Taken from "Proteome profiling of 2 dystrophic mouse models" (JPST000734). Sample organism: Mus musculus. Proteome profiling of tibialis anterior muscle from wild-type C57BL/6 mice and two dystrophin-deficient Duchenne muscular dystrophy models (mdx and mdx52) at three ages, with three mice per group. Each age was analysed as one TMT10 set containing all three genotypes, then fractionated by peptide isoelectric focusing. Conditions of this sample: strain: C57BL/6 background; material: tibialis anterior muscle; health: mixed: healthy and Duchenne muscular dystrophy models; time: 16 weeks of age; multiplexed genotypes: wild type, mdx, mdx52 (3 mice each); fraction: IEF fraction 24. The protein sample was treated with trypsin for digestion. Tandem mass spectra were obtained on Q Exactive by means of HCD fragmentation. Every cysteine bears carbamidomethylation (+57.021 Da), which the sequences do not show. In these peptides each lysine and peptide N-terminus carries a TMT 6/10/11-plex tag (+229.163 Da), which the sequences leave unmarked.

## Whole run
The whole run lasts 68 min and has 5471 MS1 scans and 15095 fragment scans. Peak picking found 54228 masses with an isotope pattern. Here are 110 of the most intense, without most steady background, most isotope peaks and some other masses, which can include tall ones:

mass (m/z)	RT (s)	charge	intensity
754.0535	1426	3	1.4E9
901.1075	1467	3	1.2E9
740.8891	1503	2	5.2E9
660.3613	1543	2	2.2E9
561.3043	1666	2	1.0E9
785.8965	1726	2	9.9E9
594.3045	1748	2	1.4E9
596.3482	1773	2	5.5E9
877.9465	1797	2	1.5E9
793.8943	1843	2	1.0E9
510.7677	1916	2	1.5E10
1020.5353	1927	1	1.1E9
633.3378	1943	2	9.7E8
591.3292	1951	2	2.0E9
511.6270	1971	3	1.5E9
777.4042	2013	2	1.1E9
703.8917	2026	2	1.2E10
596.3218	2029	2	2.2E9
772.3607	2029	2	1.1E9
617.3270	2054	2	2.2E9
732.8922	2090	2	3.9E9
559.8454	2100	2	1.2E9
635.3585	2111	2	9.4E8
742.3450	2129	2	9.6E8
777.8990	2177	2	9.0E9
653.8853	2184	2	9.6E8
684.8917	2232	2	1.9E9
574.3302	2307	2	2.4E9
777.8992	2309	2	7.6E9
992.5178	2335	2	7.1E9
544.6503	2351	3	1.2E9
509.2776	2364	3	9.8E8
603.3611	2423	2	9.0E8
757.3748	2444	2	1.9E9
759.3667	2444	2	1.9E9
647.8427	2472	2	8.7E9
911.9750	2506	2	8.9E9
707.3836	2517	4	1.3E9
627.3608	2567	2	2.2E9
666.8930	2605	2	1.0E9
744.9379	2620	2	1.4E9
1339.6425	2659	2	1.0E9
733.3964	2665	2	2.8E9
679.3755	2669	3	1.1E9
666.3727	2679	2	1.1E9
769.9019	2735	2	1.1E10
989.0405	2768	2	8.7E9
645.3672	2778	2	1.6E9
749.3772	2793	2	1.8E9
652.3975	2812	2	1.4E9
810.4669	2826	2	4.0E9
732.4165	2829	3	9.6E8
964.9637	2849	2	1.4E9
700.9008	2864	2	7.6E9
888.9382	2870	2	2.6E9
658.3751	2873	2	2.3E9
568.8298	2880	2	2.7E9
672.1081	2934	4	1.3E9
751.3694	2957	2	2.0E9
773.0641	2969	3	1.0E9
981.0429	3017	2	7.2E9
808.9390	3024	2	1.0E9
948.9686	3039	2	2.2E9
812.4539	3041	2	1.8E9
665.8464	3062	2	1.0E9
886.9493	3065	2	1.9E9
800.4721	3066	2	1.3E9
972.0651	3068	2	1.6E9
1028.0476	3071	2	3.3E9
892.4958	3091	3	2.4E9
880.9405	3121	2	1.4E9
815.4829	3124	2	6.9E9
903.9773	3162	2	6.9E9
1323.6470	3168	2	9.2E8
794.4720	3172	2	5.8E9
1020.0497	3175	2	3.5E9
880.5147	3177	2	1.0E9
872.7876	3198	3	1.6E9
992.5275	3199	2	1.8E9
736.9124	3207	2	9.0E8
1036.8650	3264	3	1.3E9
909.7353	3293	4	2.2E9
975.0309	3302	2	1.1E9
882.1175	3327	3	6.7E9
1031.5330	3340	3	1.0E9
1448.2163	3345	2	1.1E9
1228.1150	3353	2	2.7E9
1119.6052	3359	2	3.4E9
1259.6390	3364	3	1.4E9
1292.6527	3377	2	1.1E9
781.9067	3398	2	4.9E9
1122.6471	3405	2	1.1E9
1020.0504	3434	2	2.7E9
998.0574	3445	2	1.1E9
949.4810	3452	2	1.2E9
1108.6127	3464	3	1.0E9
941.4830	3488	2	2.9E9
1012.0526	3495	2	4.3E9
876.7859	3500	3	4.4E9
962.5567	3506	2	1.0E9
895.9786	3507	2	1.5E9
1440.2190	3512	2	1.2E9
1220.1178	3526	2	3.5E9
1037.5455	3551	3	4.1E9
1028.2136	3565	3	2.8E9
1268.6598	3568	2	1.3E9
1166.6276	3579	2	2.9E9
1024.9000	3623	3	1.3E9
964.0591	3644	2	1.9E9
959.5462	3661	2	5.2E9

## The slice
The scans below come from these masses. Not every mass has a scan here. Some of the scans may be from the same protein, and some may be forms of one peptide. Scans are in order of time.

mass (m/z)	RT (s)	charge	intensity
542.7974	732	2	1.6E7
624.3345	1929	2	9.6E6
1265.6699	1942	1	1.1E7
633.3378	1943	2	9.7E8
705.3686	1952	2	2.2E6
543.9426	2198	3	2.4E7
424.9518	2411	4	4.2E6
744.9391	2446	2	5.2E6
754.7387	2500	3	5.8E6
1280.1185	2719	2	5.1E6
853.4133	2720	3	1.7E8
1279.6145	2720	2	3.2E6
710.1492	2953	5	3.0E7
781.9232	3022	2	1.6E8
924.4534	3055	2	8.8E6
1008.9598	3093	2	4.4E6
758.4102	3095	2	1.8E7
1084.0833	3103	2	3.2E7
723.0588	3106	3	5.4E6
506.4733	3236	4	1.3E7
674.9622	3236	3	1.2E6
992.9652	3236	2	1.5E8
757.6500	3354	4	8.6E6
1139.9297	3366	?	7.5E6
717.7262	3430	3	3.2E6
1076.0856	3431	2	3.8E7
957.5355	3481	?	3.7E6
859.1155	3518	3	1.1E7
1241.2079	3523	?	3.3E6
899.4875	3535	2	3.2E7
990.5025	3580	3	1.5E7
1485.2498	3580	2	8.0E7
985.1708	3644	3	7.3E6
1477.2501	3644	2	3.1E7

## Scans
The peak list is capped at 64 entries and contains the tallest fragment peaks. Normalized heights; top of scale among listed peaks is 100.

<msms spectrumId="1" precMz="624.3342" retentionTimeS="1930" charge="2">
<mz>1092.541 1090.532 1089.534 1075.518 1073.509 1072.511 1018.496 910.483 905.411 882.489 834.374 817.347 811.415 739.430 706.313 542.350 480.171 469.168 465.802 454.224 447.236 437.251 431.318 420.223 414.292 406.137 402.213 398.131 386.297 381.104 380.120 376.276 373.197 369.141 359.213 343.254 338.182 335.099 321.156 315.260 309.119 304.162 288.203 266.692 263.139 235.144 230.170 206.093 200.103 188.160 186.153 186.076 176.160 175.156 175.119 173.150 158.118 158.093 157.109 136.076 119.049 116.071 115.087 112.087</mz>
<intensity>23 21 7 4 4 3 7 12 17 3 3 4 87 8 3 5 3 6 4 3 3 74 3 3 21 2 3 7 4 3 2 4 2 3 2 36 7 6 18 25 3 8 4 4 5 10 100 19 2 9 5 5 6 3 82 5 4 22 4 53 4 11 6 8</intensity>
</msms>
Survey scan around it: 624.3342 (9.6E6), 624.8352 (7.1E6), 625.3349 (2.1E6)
Top candidate: LAQD[Dehydrated]GDVYR
Probability correct: 45%
Other contenders: LAQDGD[Dehydrated]VYR (confidence 45%)
Peak labels for the leading candidate:
ion	m/z
imm(R-NH3)	112.087
imm(Y)	136.076
y1-H2O	157.109
y1-NH3	158.093
y1	175.119
int(AQ)	200.103
intact tag	230.170
int(VY-CO)	235.144
int(VY)	263.139
a1	315.260
y2-NH3	321.156
y2	338.182
b1	343.254
int(D[Dehydrated]GDV)	369.141
a2	386.297
int(QD[Dehydrated]GD)	398.131
b2	414.292
y3-NH3	420.223
y3	437.251
b3	542.350
y6	706.313
b6	811.415
y7-NH3	817.347
y7	834.374
a7	882.489
y8	905.411
b7	910.483

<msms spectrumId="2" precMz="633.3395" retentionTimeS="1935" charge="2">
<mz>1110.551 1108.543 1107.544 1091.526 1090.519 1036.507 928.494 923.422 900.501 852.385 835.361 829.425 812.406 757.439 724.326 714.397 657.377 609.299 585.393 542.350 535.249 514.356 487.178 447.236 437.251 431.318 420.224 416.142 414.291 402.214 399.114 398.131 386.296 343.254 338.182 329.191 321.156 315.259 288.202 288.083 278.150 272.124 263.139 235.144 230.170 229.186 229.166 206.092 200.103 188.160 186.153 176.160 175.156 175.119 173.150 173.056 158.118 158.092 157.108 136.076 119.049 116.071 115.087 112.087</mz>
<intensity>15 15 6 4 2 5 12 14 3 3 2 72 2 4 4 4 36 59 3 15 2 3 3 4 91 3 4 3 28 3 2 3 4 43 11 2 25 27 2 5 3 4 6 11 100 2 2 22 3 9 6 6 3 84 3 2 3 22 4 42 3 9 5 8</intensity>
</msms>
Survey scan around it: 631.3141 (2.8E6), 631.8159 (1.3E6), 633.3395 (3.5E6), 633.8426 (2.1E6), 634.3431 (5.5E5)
Top candidate: LAQDGDVYR
Probability correct: 99%
Other contenders: none found
Peak labels:
ion	m/z
imm(R-NH3)	112.087
imm(Y)	136.076
y1-H2O	157.108
y1-NH3	158.092
int(DG)	173.056
y1	175.119
int(AQ)	200.103
intact tag	230.170
int(VY-CO)	235.144
int(VY)	263.139
int(GDV)	272.124
int(DGD)	288.083
a1	315.259
y2-NH3	321.156
y2	338.182
b1	343.254
a2	386.296
b2	414.291
int(QDGD)	416.142
y3-NH3	420.224
y3	437.251
a3	514.356
y4-NH3	535.249
b3	542.350
y5	609.299
b4	657.377
b5	714.397
y6	724.326
b6-NH3	812.406
b6	829.425
y7-NH3	835.361
y7	852.385
a7	900.501
y8	923.422
b7	928.494

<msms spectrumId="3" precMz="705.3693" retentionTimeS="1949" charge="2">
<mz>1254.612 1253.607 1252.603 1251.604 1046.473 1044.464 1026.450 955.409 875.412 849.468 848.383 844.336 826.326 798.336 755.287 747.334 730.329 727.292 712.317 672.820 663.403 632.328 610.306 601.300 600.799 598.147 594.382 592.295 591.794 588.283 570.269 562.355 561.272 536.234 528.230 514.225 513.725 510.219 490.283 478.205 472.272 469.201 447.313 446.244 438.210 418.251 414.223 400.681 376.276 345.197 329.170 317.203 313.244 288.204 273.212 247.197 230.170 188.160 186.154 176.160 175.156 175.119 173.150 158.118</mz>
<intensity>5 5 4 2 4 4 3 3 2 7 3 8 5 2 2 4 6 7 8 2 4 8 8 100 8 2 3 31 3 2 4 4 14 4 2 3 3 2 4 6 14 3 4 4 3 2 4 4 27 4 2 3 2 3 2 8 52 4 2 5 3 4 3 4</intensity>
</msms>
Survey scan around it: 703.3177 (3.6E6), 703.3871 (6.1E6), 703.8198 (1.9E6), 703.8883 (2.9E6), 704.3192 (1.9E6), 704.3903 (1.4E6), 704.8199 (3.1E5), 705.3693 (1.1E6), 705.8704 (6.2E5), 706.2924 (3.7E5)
Top candidate: SEN[Deamidated]GETWK
Probability correct: 99%
Other contenders: none found
Peak labels:
ion	m/z
intact tag	230.170
b1	317.203
y1	376.276
a2	418.251
b2	446.244
b3	561.272
y2	562.355
y3	663.403
b5	747.334
b6	848.383
y5	849.468

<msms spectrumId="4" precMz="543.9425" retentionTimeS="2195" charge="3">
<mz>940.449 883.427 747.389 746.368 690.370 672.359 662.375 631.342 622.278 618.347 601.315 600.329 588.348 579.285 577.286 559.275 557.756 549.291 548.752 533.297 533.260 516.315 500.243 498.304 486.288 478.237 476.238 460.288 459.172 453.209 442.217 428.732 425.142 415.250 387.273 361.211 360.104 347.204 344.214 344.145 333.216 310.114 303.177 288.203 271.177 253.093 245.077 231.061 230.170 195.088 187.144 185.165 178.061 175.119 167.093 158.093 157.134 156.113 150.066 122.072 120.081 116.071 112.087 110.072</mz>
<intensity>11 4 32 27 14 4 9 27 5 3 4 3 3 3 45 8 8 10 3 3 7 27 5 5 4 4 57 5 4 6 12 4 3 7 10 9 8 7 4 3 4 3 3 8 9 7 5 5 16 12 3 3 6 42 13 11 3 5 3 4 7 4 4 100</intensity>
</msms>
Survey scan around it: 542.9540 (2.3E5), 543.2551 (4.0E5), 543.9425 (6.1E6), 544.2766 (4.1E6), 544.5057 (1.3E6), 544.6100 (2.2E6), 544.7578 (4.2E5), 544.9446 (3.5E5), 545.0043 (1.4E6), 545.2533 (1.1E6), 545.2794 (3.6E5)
Top candidate: MDTIGHDDEVIR
Probability correct: 99%
Other contenders: none found
Peak labels:
ion	m/z
imm(H)	110.072
imm(R-NH3)	112.087
y1-NH3	158.093
int(GH-CO)	167.093
y1	175.119
int(GH)	195.088
intact tag	230.170
int(DD)	231.061
int(DE)	245.077
int(HD)	253.093
y2-NH3	271.177
y2	288.203
int(GHD)	310.114
a1	333.216
int(DEV)	344.145
int(DDE)	360.104
b1	361.211
y3	387.273
int(GHDD)	425.142
y7²⁺	442.217
int(DDEV)	459.172
b2	476.238
y4-H2O	498.304
b7²⁺	500.243
y4	516.315
b8-H2O²⁺	548.752
a3	549.291
b8²⁺	557.756
b3-H2O	559.275
b3	577.286
b9²⁺	622.278
y5	631.342
a4	662.375
b4-H2O	672.359
b4	690.370
y6	746.368
b5	747.389
y7	883.427
y8	940.449

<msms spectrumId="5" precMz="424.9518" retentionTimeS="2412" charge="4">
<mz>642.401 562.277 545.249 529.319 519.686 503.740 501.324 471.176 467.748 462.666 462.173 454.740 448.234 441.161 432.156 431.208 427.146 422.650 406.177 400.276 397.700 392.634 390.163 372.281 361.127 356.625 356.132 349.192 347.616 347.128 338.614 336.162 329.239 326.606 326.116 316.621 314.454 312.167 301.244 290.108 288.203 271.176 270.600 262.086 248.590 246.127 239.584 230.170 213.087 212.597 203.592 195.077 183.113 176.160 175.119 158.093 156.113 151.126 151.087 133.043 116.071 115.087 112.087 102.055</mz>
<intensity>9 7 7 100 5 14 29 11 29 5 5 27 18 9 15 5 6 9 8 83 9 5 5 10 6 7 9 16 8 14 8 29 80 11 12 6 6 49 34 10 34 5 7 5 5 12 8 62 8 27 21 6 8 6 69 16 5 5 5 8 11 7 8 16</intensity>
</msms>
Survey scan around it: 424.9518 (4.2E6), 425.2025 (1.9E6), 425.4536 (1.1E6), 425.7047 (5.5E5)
Top candidate: VAELNPDENCIR and a calcium ion in place of two protons (+37.947 Da), position not fixed by the fragments
Probability correct: 90%
Other contenders: none found
Peak labels:
ion	m/z
imm(E)	102.055
imm(R-NH3)	112.087
imm(C(cam))	133.043
y1-NH3	158.093
y1	175.119
int(PD)	213.087
intact tag	230.170
y2-NH3	271.176
y2	288.203
a1	301.244
b1	329.239
y5-H2O²⁺	356.132
y5-NH3²⁺	356.625
a2	372.281
b2	400.276
y6²⁺	422.650
y3-NH3	431.208
y3	448.234
y7-H2O²⁺	462.173
y7-NH3²⁺	462.666
y7²⁺	471.176
a3	501.324
y8-NH3²⁺	519.686
b3	529.319
y4-NH3	545.249
y4	562.277
b4	642.401

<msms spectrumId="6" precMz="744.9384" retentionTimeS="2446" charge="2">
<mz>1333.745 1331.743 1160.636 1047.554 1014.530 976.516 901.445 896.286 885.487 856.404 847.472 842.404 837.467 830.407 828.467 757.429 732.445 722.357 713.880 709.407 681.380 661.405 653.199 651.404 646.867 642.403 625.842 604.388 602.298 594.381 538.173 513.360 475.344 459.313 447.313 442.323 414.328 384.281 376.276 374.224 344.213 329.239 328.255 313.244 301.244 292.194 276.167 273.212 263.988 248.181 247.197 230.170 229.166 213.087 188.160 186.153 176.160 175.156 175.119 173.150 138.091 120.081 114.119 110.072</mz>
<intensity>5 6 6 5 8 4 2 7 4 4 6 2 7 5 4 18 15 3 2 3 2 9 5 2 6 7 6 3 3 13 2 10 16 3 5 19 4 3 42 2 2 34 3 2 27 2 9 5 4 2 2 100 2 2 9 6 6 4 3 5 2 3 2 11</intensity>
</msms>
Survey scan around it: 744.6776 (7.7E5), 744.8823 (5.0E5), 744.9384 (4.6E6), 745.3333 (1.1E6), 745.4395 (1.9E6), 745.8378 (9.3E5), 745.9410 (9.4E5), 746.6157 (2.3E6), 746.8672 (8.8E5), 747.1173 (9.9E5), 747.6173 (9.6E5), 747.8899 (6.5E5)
Top candidate: VLAEDAGEVK
Probability correct: 99%
Other contenders: none found
Peak labels:
ion	m/z
intact tag	230.170
a1	301.244
b1	329.239
y1	376.276
a2	414.328
b2	442.323
y2	475.344
b3	513.360
y3	604.388
b4	642.403
y4	661.405
y5	732.445
b5	757.429
b6	828.467
y6	847.472
b7	885.487
y7	976.516
b8	1014.530
y8	1047.554
y9	1160.636

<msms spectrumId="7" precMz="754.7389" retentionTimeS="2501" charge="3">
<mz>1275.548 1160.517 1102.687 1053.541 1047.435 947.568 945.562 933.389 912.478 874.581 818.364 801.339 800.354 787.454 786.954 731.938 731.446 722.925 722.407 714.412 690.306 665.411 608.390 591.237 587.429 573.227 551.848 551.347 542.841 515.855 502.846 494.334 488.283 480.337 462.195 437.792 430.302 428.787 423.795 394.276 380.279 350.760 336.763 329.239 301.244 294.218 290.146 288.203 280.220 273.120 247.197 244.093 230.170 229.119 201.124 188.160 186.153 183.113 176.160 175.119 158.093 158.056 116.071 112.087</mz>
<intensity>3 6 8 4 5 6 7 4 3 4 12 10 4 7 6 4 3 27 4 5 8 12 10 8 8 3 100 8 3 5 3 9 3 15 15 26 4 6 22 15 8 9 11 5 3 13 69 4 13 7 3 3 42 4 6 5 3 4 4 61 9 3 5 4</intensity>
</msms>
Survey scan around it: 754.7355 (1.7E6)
Top candidate: KLSSIDLNDQVEGDDR
Probability correct: 99%
Other contenders: none found
Peak labels:
ion	m/z
imm(R-NH3)	112.087
y1-NH3	158.093
y1	175.119
int(LS-H2O)	183.113
int(LS)	201.124
int(ID)	229.119
intact tag	230.170
int(DQ)	244.093
y2-NH3	273.120
y2	290.146
b1²⁺	294.218
b2²⁺	350.760
b3²⁺	394.276
b4-H2O²⁺	428.787
b4²⁺	437.792
y4	462.195
b5²⁺	494.334
b6-H2O²⁺	542.841
b6²⁺	551.848
y5-H2O	573.227
b1	587.429
y5	591.237
b7²⁺	608.390
b8²⁺	665.411
y6	690.306
b9-NH3²⁺	714.412
b9²⁺	722.925
b10²⁺	786.954
b10²⁺ isotope	787.454
y7-H2O	800.354
y7-NH3	801.339
y7	818.364
b4	874.581
y8	933.389
y9	1047.435
b6	1102.687
y10	1160.517
y11	1275.548

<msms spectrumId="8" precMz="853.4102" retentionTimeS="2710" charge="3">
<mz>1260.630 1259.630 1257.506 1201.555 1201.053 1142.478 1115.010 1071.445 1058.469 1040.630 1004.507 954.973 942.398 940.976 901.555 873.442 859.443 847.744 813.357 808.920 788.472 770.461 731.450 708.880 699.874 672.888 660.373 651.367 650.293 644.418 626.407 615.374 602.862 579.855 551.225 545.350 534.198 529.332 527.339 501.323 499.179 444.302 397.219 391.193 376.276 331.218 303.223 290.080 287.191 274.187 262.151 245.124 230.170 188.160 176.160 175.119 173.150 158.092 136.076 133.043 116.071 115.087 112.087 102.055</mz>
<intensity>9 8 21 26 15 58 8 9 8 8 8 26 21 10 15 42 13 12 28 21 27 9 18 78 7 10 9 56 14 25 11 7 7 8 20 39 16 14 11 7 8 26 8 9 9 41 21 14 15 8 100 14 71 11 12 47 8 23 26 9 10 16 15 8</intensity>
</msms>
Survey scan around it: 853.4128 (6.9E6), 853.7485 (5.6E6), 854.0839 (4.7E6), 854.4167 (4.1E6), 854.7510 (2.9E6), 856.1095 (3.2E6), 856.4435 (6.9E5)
Top candidate: TLTVSGLREDDAEEYVCESR
Probability correct: 99%
Other contenders: none found
Peak labels:
ion	m/z
imm(E)	102.055
imm(R-NH3)	112.087
imm(C(cam))	133.043
imm(Y)	136.076
y1-NH3	158.092
y1	175.119
intact tag	230.170
y2-NH3	245.124
y2	262.151
int(CE)	290.080
a1	303.223
b1	331.218
y3	391.193
b2	444.302
b3-H2O	527.339
b8²⁺	529.332
y4-NH3	534.198
b3	545.350
y4	551.225
b4-H2O	626.407
b4	644.418
y5	650.293
b10²⁺	651.367
b11-H2O²⁺	699.874
b11²⁺	708.880
b5	731.450
b6-H2O	770.461
b6	788.472
b13²⁺	808.920
y6	813.357
precursor-NH3³⁺	847.744
b14²⁺	873.442
b7	901.555
y7	942.398
b15²⁺	954.973
b16²⁺	1004.507
b8-NH3	1040.630
y8	1071.445
y9	1142.478
y10	1257.506

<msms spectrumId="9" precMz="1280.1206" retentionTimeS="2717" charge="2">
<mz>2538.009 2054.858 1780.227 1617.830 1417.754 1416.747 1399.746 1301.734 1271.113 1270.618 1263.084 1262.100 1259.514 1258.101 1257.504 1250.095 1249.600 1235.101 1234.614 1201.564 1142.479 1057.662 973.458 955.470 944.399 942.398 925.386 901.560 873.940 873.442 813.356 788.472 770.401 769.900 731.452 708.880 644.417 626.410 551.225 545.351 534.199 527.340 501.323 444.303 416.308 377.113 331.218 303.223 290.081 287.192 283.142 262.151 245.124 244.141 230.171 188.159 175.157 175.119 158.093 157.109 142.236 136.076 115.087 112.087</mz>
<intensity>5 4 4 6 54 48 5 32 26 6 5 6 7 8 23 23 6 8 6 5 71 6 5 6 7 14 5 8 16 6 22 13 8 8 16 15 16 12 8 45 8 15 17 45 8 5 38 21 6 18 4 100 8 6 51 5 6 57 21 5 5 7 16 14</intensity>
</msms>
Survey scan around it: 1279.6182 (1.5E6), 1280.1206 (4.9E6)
Top candidate: TLTVSGLREDDAEEYVCESR with an M+1 precursor
Probability correct: 99%
Other contenders: none found
Peak labels:
ion	m/z
imm(R-NH3)	112.087
imm(Y)	136.076
y1-H2O	157.109
y1-NH3	158.093
y1	175.119
intact tag	230.171
y2-H2O	244.141
y2-NH3	245.124
y2	262.151
int(CE)	290.081
a1	303.223
b1	331.218
int(CES)	377.113
a2	416.308
b2	444.303
b3-H2O	527.340
y4-NH3	534.199
b3	545.351
y4	551.225
b4-H2O	626.410
b4	644.417
b11²⁺	708.880
b5	731.452
b6	788.472
y6	813.356
b14²⁺	873.442
b14²⁺ isotope	873.940
b7	901.560
y7	942.398
b8	1057.662
y9	1142.479
y10	1257.504
precursor-H2O²⁺	1270.618
precursor-NH3²⁺	1271.113
b10	1301.734
b11	1416.747
b11 isotope	1417.754

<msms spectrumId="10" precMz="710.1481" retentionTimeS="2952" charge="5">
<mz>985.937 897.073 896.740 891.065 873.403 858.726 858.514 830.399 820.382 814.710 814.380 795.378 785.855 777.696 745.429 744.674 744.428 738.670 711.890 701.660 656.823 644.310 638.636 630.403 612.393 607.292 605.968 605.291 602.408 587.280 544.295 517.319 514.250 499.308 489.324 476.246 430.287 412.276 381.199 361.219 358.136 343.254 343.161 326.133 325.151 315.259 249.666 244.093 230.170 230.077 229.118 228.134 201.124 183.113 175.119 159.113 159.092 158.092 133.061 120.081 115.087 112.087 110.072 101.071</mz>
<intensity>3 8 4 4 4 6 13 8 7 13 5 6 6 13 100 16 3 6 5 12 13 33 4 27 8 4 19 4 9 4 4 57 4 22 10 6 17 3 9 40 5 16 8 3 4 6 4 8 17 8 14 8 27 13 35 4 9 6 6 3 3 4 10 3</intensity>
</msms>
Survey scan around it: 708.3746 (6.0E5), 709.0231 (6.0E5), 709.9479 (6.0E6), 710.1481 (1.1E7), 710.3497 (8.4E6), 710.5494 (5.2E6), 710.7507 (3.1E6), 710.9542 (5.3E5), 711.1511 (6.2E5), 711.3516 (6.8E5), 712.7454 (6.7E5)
Top candidate: LSSIDLNDQVEGDDRAFEVWHEREDSVR with an M+1 precursor
Probability correct: 98%
Other contenders: none found
Peak labels:
ion	m/z
imm(Q)	101.071
imm(H)	110.072
imm(R-NH3)	112.087
imm(F)	120.081
y1-NH3	158.092
imm(W)	159.092
y1	175.119
int(SI-H2O)	183.113
int(SI)	201.124
int(LN)	228.134
int(ID)	229.118
int(ND)	230.077
intact tag	230.170
int(DQ)	244.093
a1	315.259
int(DLN)	343.161
b1	343.254
int(NDQ)	358.136
y3	361.219
y6²⁺	381.199
b2-H2O	412.276
b2	430.287
y4	476.246
a3	489.324
b3-H2O	499.308
y8²⁺	514.250
b3	517.319
y5-H2O	587.280
a4	602.408
y5	605.291
y14³⁺	605.968
y9²⁺	607.292
b4-H2O	612.393
b4	630.403
y15³⁺	644.310
y10²⁺	656.823
y17³⁺	701.660
y18³⁺	744.674
b5	745.429
y19³⁺	777.696
y20³⁺	820.382
y13²⁺	830.399
b6	858.514
y21³⁺	858.726
y7-NH3	873.403
y22³⁺	896.740
y22³⁺ isotope	897.073

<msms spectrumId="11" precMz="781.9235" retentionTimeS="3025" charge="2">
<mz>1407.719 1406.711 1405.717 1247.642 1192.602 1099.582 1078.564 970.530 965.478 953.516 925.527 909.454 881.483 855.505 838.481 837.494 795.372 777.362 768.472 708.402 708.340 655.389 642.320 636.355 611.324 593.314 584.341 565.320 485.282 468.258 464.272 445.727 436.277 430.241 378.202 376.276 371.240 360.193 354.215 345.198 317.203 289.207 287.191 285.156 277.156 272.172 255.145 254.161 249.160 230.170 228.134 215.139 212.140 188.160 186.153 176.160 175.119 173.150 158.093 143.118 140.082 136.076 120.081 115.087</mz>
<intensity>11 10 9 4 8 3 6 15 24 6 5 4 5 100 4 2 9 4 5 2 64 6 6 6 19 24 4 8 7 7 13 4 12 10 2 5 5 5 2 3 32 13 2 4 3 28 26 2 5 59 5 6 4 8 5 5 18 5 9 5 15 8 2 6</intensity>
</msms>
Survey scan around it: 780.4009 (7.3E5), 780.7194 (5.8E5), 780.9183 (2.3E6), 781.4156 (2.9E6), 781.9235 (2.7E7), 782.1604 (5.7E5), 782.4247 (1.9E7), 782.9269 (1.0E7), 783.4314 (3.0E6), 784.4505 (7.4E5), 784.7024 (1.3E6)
Top candidate: SFEN[Deamidated]SLGINVPR
Probability correct: 99%
Other contenders: none found
Peak labels:
ion	m/z
imm(F)	120.081
y1-NH3	158.093
y1	175.119
int(IN)	228.134
intact tag	230.170
y2-H2O	254.161
y2-NH3	255.145
y2	272.172
int(GIN)	285.156
a1	289.207
b1	317.203
y3-NH3	354.215
y3	371.240
a2	436.277
b2	464.272
y4-NH3	468.258
y4	485.282
a3	565.320
b3	593.314
y6	655.389
b4	708.340
y7	768.472
b5-H2O	777.362
b5	795.372
y8-H2O	837.494
y8-NH3	838.481
y8	855.505
b7	965.478
y9	970.530
b8	1078.564
y10	1099.582
b9	1192.602

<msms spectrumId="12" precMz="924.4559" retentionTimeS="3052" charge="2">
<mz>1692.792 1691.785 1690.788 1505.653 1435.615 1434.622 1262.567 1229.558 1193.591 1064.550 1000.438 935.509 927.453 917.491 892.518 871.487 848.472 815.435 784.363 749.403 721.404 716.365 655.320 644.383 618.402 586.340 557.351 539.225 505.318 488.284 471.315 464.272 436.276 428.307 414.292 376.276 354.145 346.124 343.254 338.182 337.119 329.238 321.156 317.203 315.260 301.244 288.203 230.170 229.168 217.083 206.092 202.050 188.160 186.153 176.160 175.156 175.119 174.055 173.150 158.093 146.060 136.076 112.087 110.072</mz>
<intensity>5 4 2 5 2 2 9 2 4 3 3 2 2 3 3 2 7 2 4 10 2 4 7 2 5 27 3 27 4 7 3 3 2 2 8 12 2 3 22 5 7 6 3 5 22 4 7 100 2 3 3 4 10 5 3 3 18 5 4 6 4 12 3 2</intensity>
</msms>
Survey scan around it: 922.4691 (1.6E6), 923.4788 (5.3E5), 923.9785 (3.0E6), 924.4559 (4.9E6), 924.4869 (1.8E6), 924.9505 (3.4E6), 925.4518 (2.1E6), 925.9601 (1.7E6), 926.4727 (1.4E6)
Top candidate: IAGDYVSEEVW[Dioxidation]YR
Probability correct: 90%
Other contenders: none found
Peak labels:
ion	m/z
imm(R-NH3)	112.087
imm(Y)	136.076
y1-NH3	158.093
y1	175.119
int(SE)	217.083
intact tag	230.170
a1	315.260
y2-NH3	321.156
y2	338.182
b1	343.254
int(SEE)	346.124
b2	414.292
b3	471.315
y3-NH3	539.225
b4	586.340
y4	655.320
a5	721.404
b5	749.403
y5	784.363
b6	848.472
b7-H2O	917.491
b7	935.509
y7	1000.438
b8	1064.550
b9	1193.591
y9	1262.567
y11	1434.622
y11 isotope	1435.615
y12	1505.653

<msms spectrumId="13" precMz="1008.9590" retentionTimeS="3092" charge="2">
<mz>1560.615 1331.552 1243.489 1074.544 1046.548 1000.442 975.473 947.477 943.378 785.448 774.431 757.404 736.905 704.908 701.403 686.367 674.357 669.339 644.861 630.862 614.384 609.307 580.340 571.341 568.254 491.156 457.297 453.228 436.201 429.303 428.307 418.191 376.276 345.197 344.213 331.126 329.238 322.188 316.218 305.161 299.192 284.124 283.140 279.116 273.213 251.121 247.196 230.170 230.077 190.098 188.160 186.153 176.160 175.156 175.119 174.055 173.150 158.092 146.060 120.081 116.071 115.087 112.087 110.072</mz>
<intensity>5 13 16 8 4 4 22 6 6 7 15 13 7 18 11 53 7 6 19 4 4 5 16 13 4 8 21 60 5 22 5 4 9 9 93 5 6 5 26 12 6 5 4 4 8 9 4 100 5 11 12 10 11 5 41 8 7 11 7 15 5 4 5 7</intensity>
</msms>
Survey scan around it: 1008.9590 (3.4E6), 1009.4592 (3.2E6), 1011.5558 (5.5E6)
Top candidate: NINDAW[Dioxidation]VCTNDMFR
Probability correct: 90%
Other contenders: none found
Peak labels:
ion	m/z
imm(R-NH3)	112.087
imm(F)	120.081
y1-NH3	158.092
y1	175.119
int(ND)	230.077
intact tag	230.170
int(MF-CO)	251.121
int(MF)	279.116
y2-NH3	305.161
a1	316.218
y2	322.188
int(TND)	331.126
b1	344.213
a2	429.303
y3-NH3	436.201
y3	453.228
b2	457.297
int(CTND)	491.156
y4	568.254
b3	571.341
b4-NH3	669.339
b4	686.367
b5	757.404
y7	943.378
a6	947.477
b6	975.473
precursor-NH3²⁺	1000.442
a7	1046.548
b7	1074.544
y9-NH3	1243.489
y10	1331.552
y12	1560.615

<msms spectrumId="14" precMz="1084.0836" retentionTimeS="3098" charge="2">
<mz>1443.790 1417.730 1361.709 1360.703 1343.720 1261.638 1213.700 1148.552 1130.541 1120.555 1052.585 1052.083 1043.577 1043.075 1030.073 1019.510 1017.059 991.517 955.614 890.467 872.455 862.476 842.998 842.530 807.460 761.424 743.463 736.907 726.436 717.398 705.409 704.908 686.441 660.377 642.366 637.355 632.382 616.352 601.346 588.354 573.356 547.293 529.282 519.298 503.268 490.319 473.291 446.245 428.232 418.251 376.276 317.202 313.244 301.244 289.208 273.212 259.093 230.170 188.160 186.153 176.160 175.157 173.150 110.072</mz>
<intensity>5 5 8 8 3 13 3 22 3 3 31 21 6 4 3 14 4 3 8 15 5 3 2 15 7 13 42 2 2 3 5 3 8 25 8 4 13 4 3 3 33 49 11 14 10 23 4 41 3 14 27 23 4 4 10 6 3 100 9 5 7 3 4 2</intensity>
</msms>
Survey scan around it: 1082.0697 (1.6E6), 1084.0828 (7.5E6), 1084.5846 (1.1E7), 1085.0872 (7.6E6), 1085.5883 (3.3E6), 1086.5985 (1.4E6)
Top candidate: SETITEEELVGLM[Oxidation]NK
Probability correct: 99%
Other contenders: none found
Peak labels:
ion	m/z
intact tag	230.170
int(EE)	259.093
a1	289.208
b1	317.202
y1	376.276
a2	418.251
b2-H2O	428.232
b2	446.245
y2-NH3	473.291
y2	490.319
a3	519.298
b3-H2O	529.282
b3	547.293
y3-CH4SO	573.356
a4	632.382
y3	637.355
b4-H2O	642.366
b4	660.377
y4-CH4SO	686.441
y5-CH4SO	743.463
b5	761.424
y5	807.460
y6-CH4SO	842.530
a6	862.476
b6-H2O	872.455
b6	890.467
y7-CH4SO	955.614
a7	991.517
b7	1019.510
precursor-CH4SO²⁺	1052.083
precursor-CH4SO²⁺ isotope	1052.585
a8	1120.555
b8-H2O	1130.541
b8	1148.552
y9-CH4SO	1213.700
b9	1261.638
b10	1360.703
b10 isotope	1361.709
b11	1417.730
y11-CH4SO	1443.790

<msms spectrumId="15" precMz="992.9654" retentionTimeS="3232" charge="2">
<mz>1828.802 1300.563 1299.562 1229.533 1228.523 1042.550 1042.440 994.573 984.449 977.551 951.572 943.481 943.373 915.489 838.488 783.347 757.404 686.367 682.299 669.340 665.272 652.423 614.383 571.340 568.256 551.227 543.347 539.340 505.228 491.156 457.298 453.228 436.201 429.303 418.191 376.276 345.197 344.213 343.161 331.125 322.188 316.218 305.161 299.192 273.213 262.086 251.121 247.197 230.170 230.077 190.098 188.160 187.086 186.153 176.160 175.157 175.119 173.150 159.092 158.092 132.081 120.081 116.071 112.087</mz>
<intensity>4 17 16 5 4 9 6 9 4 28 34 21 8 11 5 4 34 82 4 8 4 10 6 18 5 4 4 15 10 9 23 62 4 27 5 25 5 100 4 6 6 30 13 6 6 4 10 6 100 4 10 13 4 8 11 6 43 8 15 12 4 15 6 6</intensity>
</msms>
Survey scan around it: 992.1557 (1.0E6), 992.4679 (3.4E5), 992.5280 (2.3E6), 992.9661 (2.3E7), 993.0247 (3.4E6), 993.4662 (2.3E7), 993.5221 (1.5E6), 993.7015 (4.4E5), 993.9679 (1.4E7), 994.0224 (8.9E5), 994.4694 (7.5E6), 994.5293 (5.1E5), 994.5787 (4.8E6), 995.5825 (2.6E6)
Against scan 13, this peptide measures about 31.99 Da lighter. Shared peaks include scan 13's b3, b4, b5, y1, y2, y3, y4 and y7. Moved by the same mass: that scan's b6 to 943.481, b7 to 1042.550, y10 to 1299.562.
Top candidate: NINDAWVCTNDMFR
Probability correct: 99%
Other contenders: none found
Peak labels:
ion	m/z
imm(R-NH3)	112.087
imm(F)	120.081
y1-NH3	158.092
imm(W)	159.092
y1	175.119
int(ND)	230.077
intact tag	230.170
int(CT)	262.086
y2-NH3	305.161
a1	316.218
y2	322.188
int(TND)	331.125
int(IND)	343.161
b1	344.213
a2	429.303
y3-NH3	436.201
y3	453.228
b2	457.298
int(CTND)	491.156
a3	543.347
y4-NH3	551.227
y4	568.256
b3	571.340
y5-NH3	665.272
b4-NH3	669.340
y5	682.299
b4	686.367
b5	757.404
y6	783.347
a6	915.489
y7	943.373
b6	943.481
precursor-NH3²⁺	984.449
y8	1042.440
b7	1042.550
y9	1228.523
y9 isotope	1229.533
y10	1299.562
y10 isotope	1300.563

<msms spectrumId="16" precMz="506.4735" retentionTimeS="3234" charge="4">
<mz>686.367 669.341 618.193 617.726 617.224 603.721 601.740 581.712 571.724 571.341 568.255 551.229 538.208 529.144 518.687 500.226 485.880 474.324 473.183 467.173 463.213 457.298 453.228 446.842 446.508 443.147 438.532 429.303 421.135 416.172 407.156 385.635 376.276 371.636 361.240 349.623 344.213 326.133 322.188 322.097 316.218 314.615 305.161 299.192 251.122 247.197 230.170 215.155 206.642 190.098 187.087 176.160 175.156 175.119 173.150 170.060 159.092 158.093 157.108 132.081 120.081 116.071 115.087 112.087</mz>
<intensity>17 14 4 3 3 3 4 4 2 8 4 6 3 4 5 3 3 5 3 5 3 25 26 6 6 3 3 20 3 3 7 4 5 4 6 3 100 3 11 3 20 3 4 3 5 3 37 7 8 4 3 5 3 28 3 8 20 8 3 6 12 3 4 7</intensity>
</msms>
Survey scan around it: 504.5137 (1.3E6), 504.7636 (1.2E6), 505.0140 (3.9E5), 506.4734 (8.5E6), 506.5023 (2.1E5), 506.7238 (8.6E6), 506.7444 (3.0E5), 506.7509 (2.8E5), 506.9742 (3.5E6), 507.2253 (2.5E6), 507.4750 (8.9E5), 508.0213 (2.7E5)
Relative to scan 15, the neutral mass is about 37.95 Da heavier. The peaks in common include scan 15's b1, b2, b3, b4, y1, y2 and y3.
Top candidate: NINDAWVCTNDMFR with a calcium ion in place of two protons (+37.947 Da); the site is not settled
Probability correct: 90%
Other contenders: none found
Peak labels:
ion	m/z
imm(R-NH3)	112.087
imm(F)	120.081
y1-H2O	157.108
y1-NH3	158.093
imm(W)	159.092
y1	175.119
intact tag	230.170
y2-NH3	305.161
a1	316.218
y2	322.188
b1	344.213
a2	429.303
y3	453.228
b2	457.298
b3	571.341
b4-NH3	669.341
b4	686.367

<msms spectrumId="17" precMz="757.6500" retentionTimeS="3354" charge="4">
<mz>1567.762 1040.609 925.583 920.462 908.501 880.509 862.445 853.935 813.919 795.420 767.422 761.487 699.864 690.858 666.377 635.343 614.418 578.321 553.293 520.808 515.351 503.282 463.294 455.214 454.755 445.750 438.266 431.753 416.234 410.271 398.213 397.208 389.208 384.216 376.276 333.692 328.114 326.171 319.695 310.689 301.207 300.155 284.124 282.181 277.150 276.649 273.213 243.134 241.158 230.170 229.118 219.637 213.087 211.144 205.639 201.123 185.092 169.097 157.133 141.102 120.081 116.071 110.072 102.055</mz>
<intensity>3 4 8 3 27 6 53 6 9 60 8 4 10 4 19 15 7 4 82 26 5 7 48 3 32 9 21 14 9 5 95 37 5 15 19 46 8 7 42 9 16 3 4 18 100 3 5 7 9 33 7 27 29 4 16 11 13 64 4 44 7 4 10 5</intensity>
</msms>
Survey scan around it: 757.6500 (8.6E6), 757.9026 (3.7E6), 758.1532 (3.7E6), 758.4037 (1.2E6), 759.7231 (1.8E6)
Top candidate: AHDLELPALDPDLENDDFFVRK
Probability correct: 99%
Other contenders: none found
Peak labels:
ion	m/z
imm(E)	102.055
imm(H)	110.072
imm(F)	120.081
int(PA-CO)	141.102
int(PA)	169.097
int(DP-CO)	185.092
int(DL-CO)	201.123
int(LP)	211.144
int(DP)	213.087
b2²⁺	219.637
int(DL)	229.118
intact tag	230.170
int(LE)	243.134
a1	273.213
b3²⁺	277.150
int(LPA)	282.181
int(ALD)	300.155
b1	301.207
int(LDP)	326.171
int(DPD)	328.114
b4²⁺	333.692
y1	376.276
b5-H2O²⁺	389.208
int(PALD)	397.208
b5²⁺	398.213
a2	410.271
b2	438.266
b6-H2O²⁺	445.750
b6²⁺	454.755
int(PDLE)	455.214
y5²⁺	463.294
b7²⁺	503.282
y2-NH3	515.351
y6²⁺	520.808
b3	553.293
y7²⁺	578.321
y3-NH3	614.418
y8²⁺	635.343
b4	666.377
y9-H2O²⁺	690.858
y9²⁺	699.864
y4-NH3	761.487
a5	767.422
b5	795.420
y11²⁺	813.919
y12-NH3²⁺	853.935
y12²⁺	862.445
a6	880.509
b6	908.501
y5	925.583
y6	1040.609

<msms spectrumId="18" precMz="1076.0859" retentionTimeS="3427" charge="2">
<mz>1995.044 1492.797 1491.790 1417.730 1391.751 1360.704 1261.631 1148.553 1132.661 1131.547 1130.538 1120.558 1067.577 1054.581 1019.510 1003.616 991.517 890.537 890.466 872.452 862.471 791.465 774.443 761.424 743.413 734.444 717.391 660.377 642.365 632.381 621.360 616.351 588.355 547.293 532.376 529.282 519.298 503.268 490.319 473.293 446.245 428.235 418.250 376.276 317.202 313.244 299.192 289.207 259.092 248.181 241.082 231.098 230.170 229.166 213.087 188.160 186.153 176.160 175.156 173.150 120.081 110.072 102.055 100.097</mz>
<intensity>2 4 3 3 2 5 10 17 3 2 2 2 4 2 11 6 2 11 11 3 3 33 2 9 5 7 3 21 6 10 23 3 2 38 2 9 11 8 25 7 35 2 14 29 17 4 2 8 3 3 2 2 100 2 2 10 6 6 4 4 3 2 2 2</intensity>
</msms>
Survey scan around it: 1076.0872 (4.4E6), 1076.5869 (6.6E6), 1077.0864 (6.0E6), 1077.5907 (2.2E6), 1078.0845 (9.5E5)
Relative to scan 14, the neutral mass is about 16.00 Da lighter. Recurring here: that scan's b6, b7, b8, b9, b10, b11, y1 and y2. Moved by the same mass: that scan's y3 to 621.360, y5 to 791.465.
Top candidate: SETITEEELVGLMNK
Probability correct: 99%
Other contenders: none found
Peak labels:
ion	m/z
imm(E)	102.055
int(ET-H2O)	213.087
intact tag	230.170
int(ET)	231.098
int(EE-H2O)	241.082
int(EE)	259.092
a1	289.207
b1	317.202
y1	376.276
a2	418.250
b2-H2O	428.235
b2	446.245
y2-NH3	473.293
y2	490.319
a3	519.298
b3-H2O	529.282
b3	547.293
y3	621.360
a4	632.381
b4-H2O	642.365
b4	660.377
y4	734.444
b5-H2O	743.413
b5	761.424
y5-NH3	774.443
y5	791.465
a6	862.471
b6-H2O	872.452
b6	890.466
y6	890.537
a7	991.517
y7	1003.616
b7	1019.510
precursor-NH3²⁺	1067.577
a8	1120.558
b8-H2O	1130.538
b8-H2O isotope	1131.547
y8	1132.661
b8	1148.553
b9	1261.631
b10	1360.704
b11	1417.730
y11	1491.790
y11 isotope	1492.797

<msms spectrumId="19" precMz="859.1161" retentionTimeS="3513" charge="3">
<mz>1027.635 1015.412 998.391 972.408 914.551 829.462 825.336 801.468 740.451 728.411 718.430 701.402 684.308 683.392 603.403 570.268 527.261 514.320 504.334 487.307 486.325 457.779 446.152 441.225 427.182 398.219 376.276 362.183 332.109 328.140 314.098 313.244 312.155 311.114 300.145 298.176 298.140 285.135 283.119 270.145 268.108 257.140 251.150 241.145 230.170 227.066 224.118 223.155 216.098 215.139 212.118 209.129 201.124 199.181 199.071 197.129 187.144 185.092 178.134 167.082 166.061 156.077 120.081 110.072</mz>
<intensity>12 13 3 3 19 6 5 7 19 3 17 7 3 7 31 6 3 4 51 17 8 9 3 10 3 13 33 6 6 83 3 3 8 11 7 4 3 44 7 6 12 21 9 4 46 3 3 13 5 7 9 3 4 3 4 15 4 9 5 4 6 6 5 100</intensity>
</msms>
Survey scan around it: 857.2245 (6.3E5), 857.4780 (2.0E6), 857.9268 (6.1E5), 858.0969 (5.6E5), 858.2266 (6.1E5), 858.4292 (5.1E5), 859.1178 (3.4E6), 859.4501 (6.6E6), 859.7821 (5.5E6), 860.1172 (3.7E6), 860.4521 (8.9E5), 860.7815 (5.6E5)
Top candidate: unknown

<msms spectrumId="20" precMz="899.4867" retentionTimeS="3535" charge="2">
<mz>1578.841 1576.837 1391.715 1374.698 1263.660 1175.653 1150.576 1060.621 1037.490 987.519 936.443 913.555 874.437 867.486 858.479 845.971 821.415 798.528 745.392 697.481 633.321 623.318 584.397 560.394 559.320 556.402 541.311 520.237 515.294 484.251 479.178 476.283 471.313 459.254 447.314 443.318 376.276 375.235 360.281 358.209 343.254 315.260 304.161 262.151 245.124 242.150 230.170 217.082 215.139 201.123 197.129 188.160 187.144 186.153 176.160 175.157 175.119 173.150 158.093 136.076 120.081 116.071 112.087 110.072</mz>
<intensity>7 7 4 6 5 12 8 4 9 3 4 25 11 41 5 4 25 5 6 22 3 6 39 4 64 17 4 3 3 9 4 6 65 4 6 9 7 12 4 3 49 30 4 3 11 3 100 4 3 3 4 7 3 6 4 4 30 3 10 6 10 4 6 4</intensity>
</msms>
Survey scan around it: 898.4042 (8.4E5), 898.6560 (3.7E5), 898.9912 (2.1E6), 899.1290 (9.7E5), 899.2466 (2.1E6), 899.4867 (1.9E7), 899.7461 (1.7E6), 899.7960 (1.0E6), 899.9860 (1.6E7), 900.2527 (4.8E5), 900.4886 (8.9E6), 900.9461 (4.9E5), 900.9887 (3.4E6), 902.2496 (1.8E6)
Top candidate: LQIITDFDM[Oxidation]TLSR
Probability correct: 99%
Other contenders: none found
Peak labels:
ion	m/z
imm(R-NH3)	112.087
imm(F)	120.081
y1-NH3	158.093
y1	175.119
int(IT-CO)	187.144
int(IT-H2O)	197.129
int(LS)	201.123
int(IT)	215.139
int(TD)	217.082
intact tag	230.170
int(QI)	242.150
y2-NH3	245.124
y2	262.151
a1	315.260
b1	343.254
y3-NH3	358.209
y3	375.235
a2	443.318
y4-NH3	459.254
b2	471.313
y4	476.283
int(TDFD)	479.178
a3	556.402
y5-CH4SO	559.320
b3	584.397
y5	623.318
b4	697.481
b5	798.528
y7-CH4SO	821.415
precursor-CH4SO²⁺	867.486
b6	913.555
y8-CH4SO	936.443
y9-CH4SO	1037.490
b7	1060.621
y10-CH4SO	1150.576
b8	1175.653
y11-CH4SO	1263.660
y12-CH4SO	1391.715

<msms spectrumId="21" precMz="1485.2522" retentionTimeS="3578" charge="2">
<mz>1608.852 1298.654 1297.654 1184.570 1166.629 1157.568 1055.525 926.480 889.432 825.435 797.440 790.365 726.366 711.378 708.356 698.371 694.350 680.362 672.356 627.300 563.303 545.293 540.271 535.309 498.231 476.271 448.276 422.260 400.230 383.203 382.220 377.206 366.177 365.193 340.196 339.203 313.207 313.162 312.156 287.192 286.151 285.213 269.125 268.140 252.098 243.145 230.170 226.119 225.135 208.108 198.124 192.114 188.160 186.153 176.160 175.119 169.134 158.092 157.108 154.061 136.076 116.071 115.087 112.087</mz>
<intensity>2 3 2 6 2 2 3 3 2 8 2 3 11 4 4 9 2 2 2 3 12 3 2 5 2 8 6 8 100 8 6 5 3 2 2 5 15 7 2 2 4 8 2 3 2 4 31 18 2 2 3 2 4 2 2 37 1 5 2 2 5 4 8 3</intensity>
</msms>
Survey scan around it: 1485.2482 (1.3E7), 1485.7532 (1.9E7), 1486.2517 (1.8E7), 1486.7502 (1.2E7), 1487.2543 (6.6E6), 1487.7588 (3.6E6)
Top candidate: M[Oxidation]YSYVTEELPQLINANFPVDPQR
Probability correct: 90%
Other contenders: none found
Peak labels:
ion	m/z
imm(R-NH3)	112.087
imm(Y)	136.076
y1-H2O	157.108
y1-NH3	158.092
y1	175.119
int(PQ-CO)	198.124
int(PQ)	226.119
intact tag	230.170
y2-NH3	286.151
int(PVD)	312.156
int(LPQ)	339.203
b1	377.206
y3-H2O	382.220
y3-NH3	383.203
y3	400.230
b2-CH4SO	476.271
y4-NH3	498.231
b2	540.271
b3-CH4SO	563.303
b3	627.300
y6-NH3	694.350
y6	711.378
b4-CH4SO	726.366
b4	790.365
b5-CH4SO	825.435
b5	889.432
b6-CH4SO	926.480
b7-CH4SO	1055.525
y10	1157.568
b8-CH4SO	1184.570
b9-CH4SO	1297.654
b9-CH4SO isotope	1298.654
y14	1608.852

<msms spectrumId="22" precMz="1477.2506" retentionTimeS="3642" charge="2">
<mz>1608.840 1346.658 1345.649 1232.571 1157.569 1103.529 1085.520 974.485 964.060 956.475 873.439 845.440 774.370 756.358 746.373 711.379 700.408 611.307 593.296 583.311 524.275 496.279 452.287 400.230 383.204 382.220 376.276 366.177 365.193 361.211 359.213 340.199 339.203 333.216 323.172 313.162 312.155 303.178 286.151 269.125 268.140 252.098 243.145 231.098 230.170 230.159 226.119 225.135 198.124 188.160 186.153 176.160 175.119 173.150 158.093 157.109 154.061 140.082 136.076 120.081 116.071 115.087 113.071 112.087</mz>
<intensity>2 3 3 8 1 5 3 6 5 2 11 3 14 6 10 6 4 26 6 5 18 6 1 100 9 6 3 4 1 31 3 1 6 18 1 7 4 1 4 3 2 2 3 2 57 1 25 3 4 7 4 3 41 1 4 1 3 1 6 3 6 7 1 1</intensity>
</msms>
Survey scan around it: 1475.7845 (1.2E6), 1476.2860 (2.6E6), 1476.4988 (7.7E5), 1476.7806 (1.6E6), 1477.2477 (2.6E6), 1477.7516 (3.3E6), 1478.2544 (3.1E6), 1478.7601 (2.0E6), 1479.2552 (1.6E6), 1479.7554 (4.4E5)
Relative to scan 21, the neutral mass is about 16.00 Da lighter. The peaks in common include scan 21's y1, y3, y6, y10 and y14. Moved by the same mass: that scan's b1 to 361.211, b2 to 524.275, b3 to 611.307, b4 to 774.370, b5 to 873.439.
Top candidate: MYSYVTEELPQLINANFPVDPQR
Probability correct: 99%
Other contenders: none found
Peak labels:
ion	m/z
imm(R-NH3)	112.087
imm(F)	120.081
imm(Y)	136.076
y1-H2O	157.109
y1-NH3	158.093
y1	175.119
int(PQ-CO)	198.124
int(PQ)	226.119
intact tag	230.170
int(TE)	231.098
y2-NH3	286.151
y2	303.178
int(PVD)	312.155
a1	333.216
int(LPQ)	339.203
b1	361.211
y3-H2O	382.220
y3-NH3	383.204
y3	400.230
int(LPQL)	452.287
a2	496.279
b2	524.275
a3	583.311
b3-H2O	593.296
b3	611.307
y6	711.379
a4	746.373
b4-H2O	756.358
b4	774.370
a5	845.440
b5	873.439
b6-H2O	956.475
b6	974.485
b7-H2O	1085.520
b7	1103.529
y10	1157.569
b8	1232.571
b9	1345.649
b9 isotope	1346.658
y14	1608.840

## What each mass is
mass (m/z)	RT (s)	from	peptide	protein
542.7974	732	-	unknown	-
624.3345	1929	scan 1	LAQD[Dehydrated]GDVYR (site uncertain)	Obscn
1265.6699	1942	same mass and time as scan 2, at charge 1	LAQDGDVYR	Obscn
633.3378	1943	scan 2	LAQDGDVYR	Obscn
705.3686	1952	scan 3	SEN[Deamidated]GETWK	Ank3
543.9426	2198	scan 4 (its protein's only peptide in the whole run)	MDTIGHDDEVIR	Usp9x (rests on one peptide)
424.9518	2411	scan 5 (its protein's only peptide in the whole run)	VAELNPDENCIR with a calcium ion in place of two protons (+37.947 Da) (unlocalised)	Sqor (rests on one peptide)
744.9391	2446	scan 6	VLAEDAGEVK	Obscn
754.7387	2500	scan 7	KLSSIDLNDQVEGDDR	Obscn
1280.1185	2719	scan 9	TLTVSGLREDDAEEYVCESR with an M+1 precursor	Obscn
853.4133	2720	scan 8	TLTVSGLREDDAEEYVCESR	Obscn
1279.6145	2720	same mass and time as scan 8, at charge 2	TLTVSGLREDDAEEYVCESR	Obscn
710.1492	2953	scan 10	LSSIDLNDQVEGDDRAFEVWHEREDSVR with an M+1 precursor	Obscn
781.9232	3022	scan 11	SFEN[Deamidated]SLGINVPR	Ugp2
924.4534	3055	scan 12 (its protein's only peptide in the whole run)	IAGDYVSEEVW[Dioxidation]YR	Ap2a1 (or a close relative) (rests on one peptide)
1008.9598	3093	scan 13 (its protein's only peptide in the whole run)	NINDAW[Dioxidation]VCTNDMFR	Nutf2 (rests on one peptide)
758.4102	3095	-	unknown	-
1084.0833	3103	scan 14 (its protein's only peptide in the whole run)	SETITEEELVGLM[Oxidation]NK	Cbr1 (rests on one peptide)
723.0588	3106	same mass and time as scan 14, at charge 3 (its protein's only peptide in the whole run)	SETITEEELVGLM[Oxidation]NK	Cbr1 (rests on one peptide)
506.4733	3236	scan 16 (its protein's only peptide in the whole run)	NINDAWVCTNDMFR + a calcium ion in place of two protons (+37.947 Da) (site open)	Nutf2 (rests on one peptide)
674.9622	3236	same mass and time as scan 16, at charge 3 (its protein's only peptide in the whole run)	NINDAWVCTNDMFR with a calcium ion in place of two protons (+37.947 Da) (unlocalised)	Nutf2 (rests on one peptide)
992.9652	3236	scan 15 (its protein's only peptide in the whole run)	NINDAWVCTNDMFR	Nutf2 (rests on one peptide)
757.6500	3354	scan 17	AHDLELPALDPDLENDDFFVRK	Lmo7
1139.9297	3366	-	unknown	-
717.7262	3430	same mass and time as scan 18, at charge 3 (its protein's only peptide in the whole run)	SETITEEELVGLMNK	Cbr1 (rests on one peptide)
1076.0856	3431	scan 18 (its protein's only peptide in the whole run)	SETITEEELVGLMNK	Cbr1 (rests on one peptide)
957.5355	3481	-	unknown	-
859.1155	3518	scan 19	unknown	-
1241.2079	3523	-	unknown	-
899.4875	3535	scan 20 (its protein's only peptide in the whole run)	LQIITDFDM[Oxidation]TLSR	Nt5c3a (rests on one peptide)
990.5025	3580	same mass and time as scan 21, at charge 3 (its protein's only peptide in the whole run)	M[Oxidation]YSYVTEELPQLINANFPVDPQR	Esd (rests on one peptide)
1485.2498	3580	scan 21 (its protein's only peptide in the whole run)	M[Oxidation]YSYVTEELPQLINANFPVDPQR	Esd (rests on one peptide)
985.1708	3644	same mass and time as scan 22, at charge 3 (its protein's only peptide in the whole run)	MYSYVTEELPQLINANFPVDPQR	Esd (rests on one peptide)
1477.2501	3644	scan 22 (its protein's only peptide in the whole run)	MYSYVTEELPQLINANFPVDPQR	Esd (rests on one peptide)

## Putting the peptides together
- Scans 1, 2, 6, 7, 8, 9 and 10: 5 peptides of Obscurin (Obscn, A2AAJ9). These scans cover residues 57-65, 2297-2316, 2694-2703 and 6901-6929 of its 8886 residues.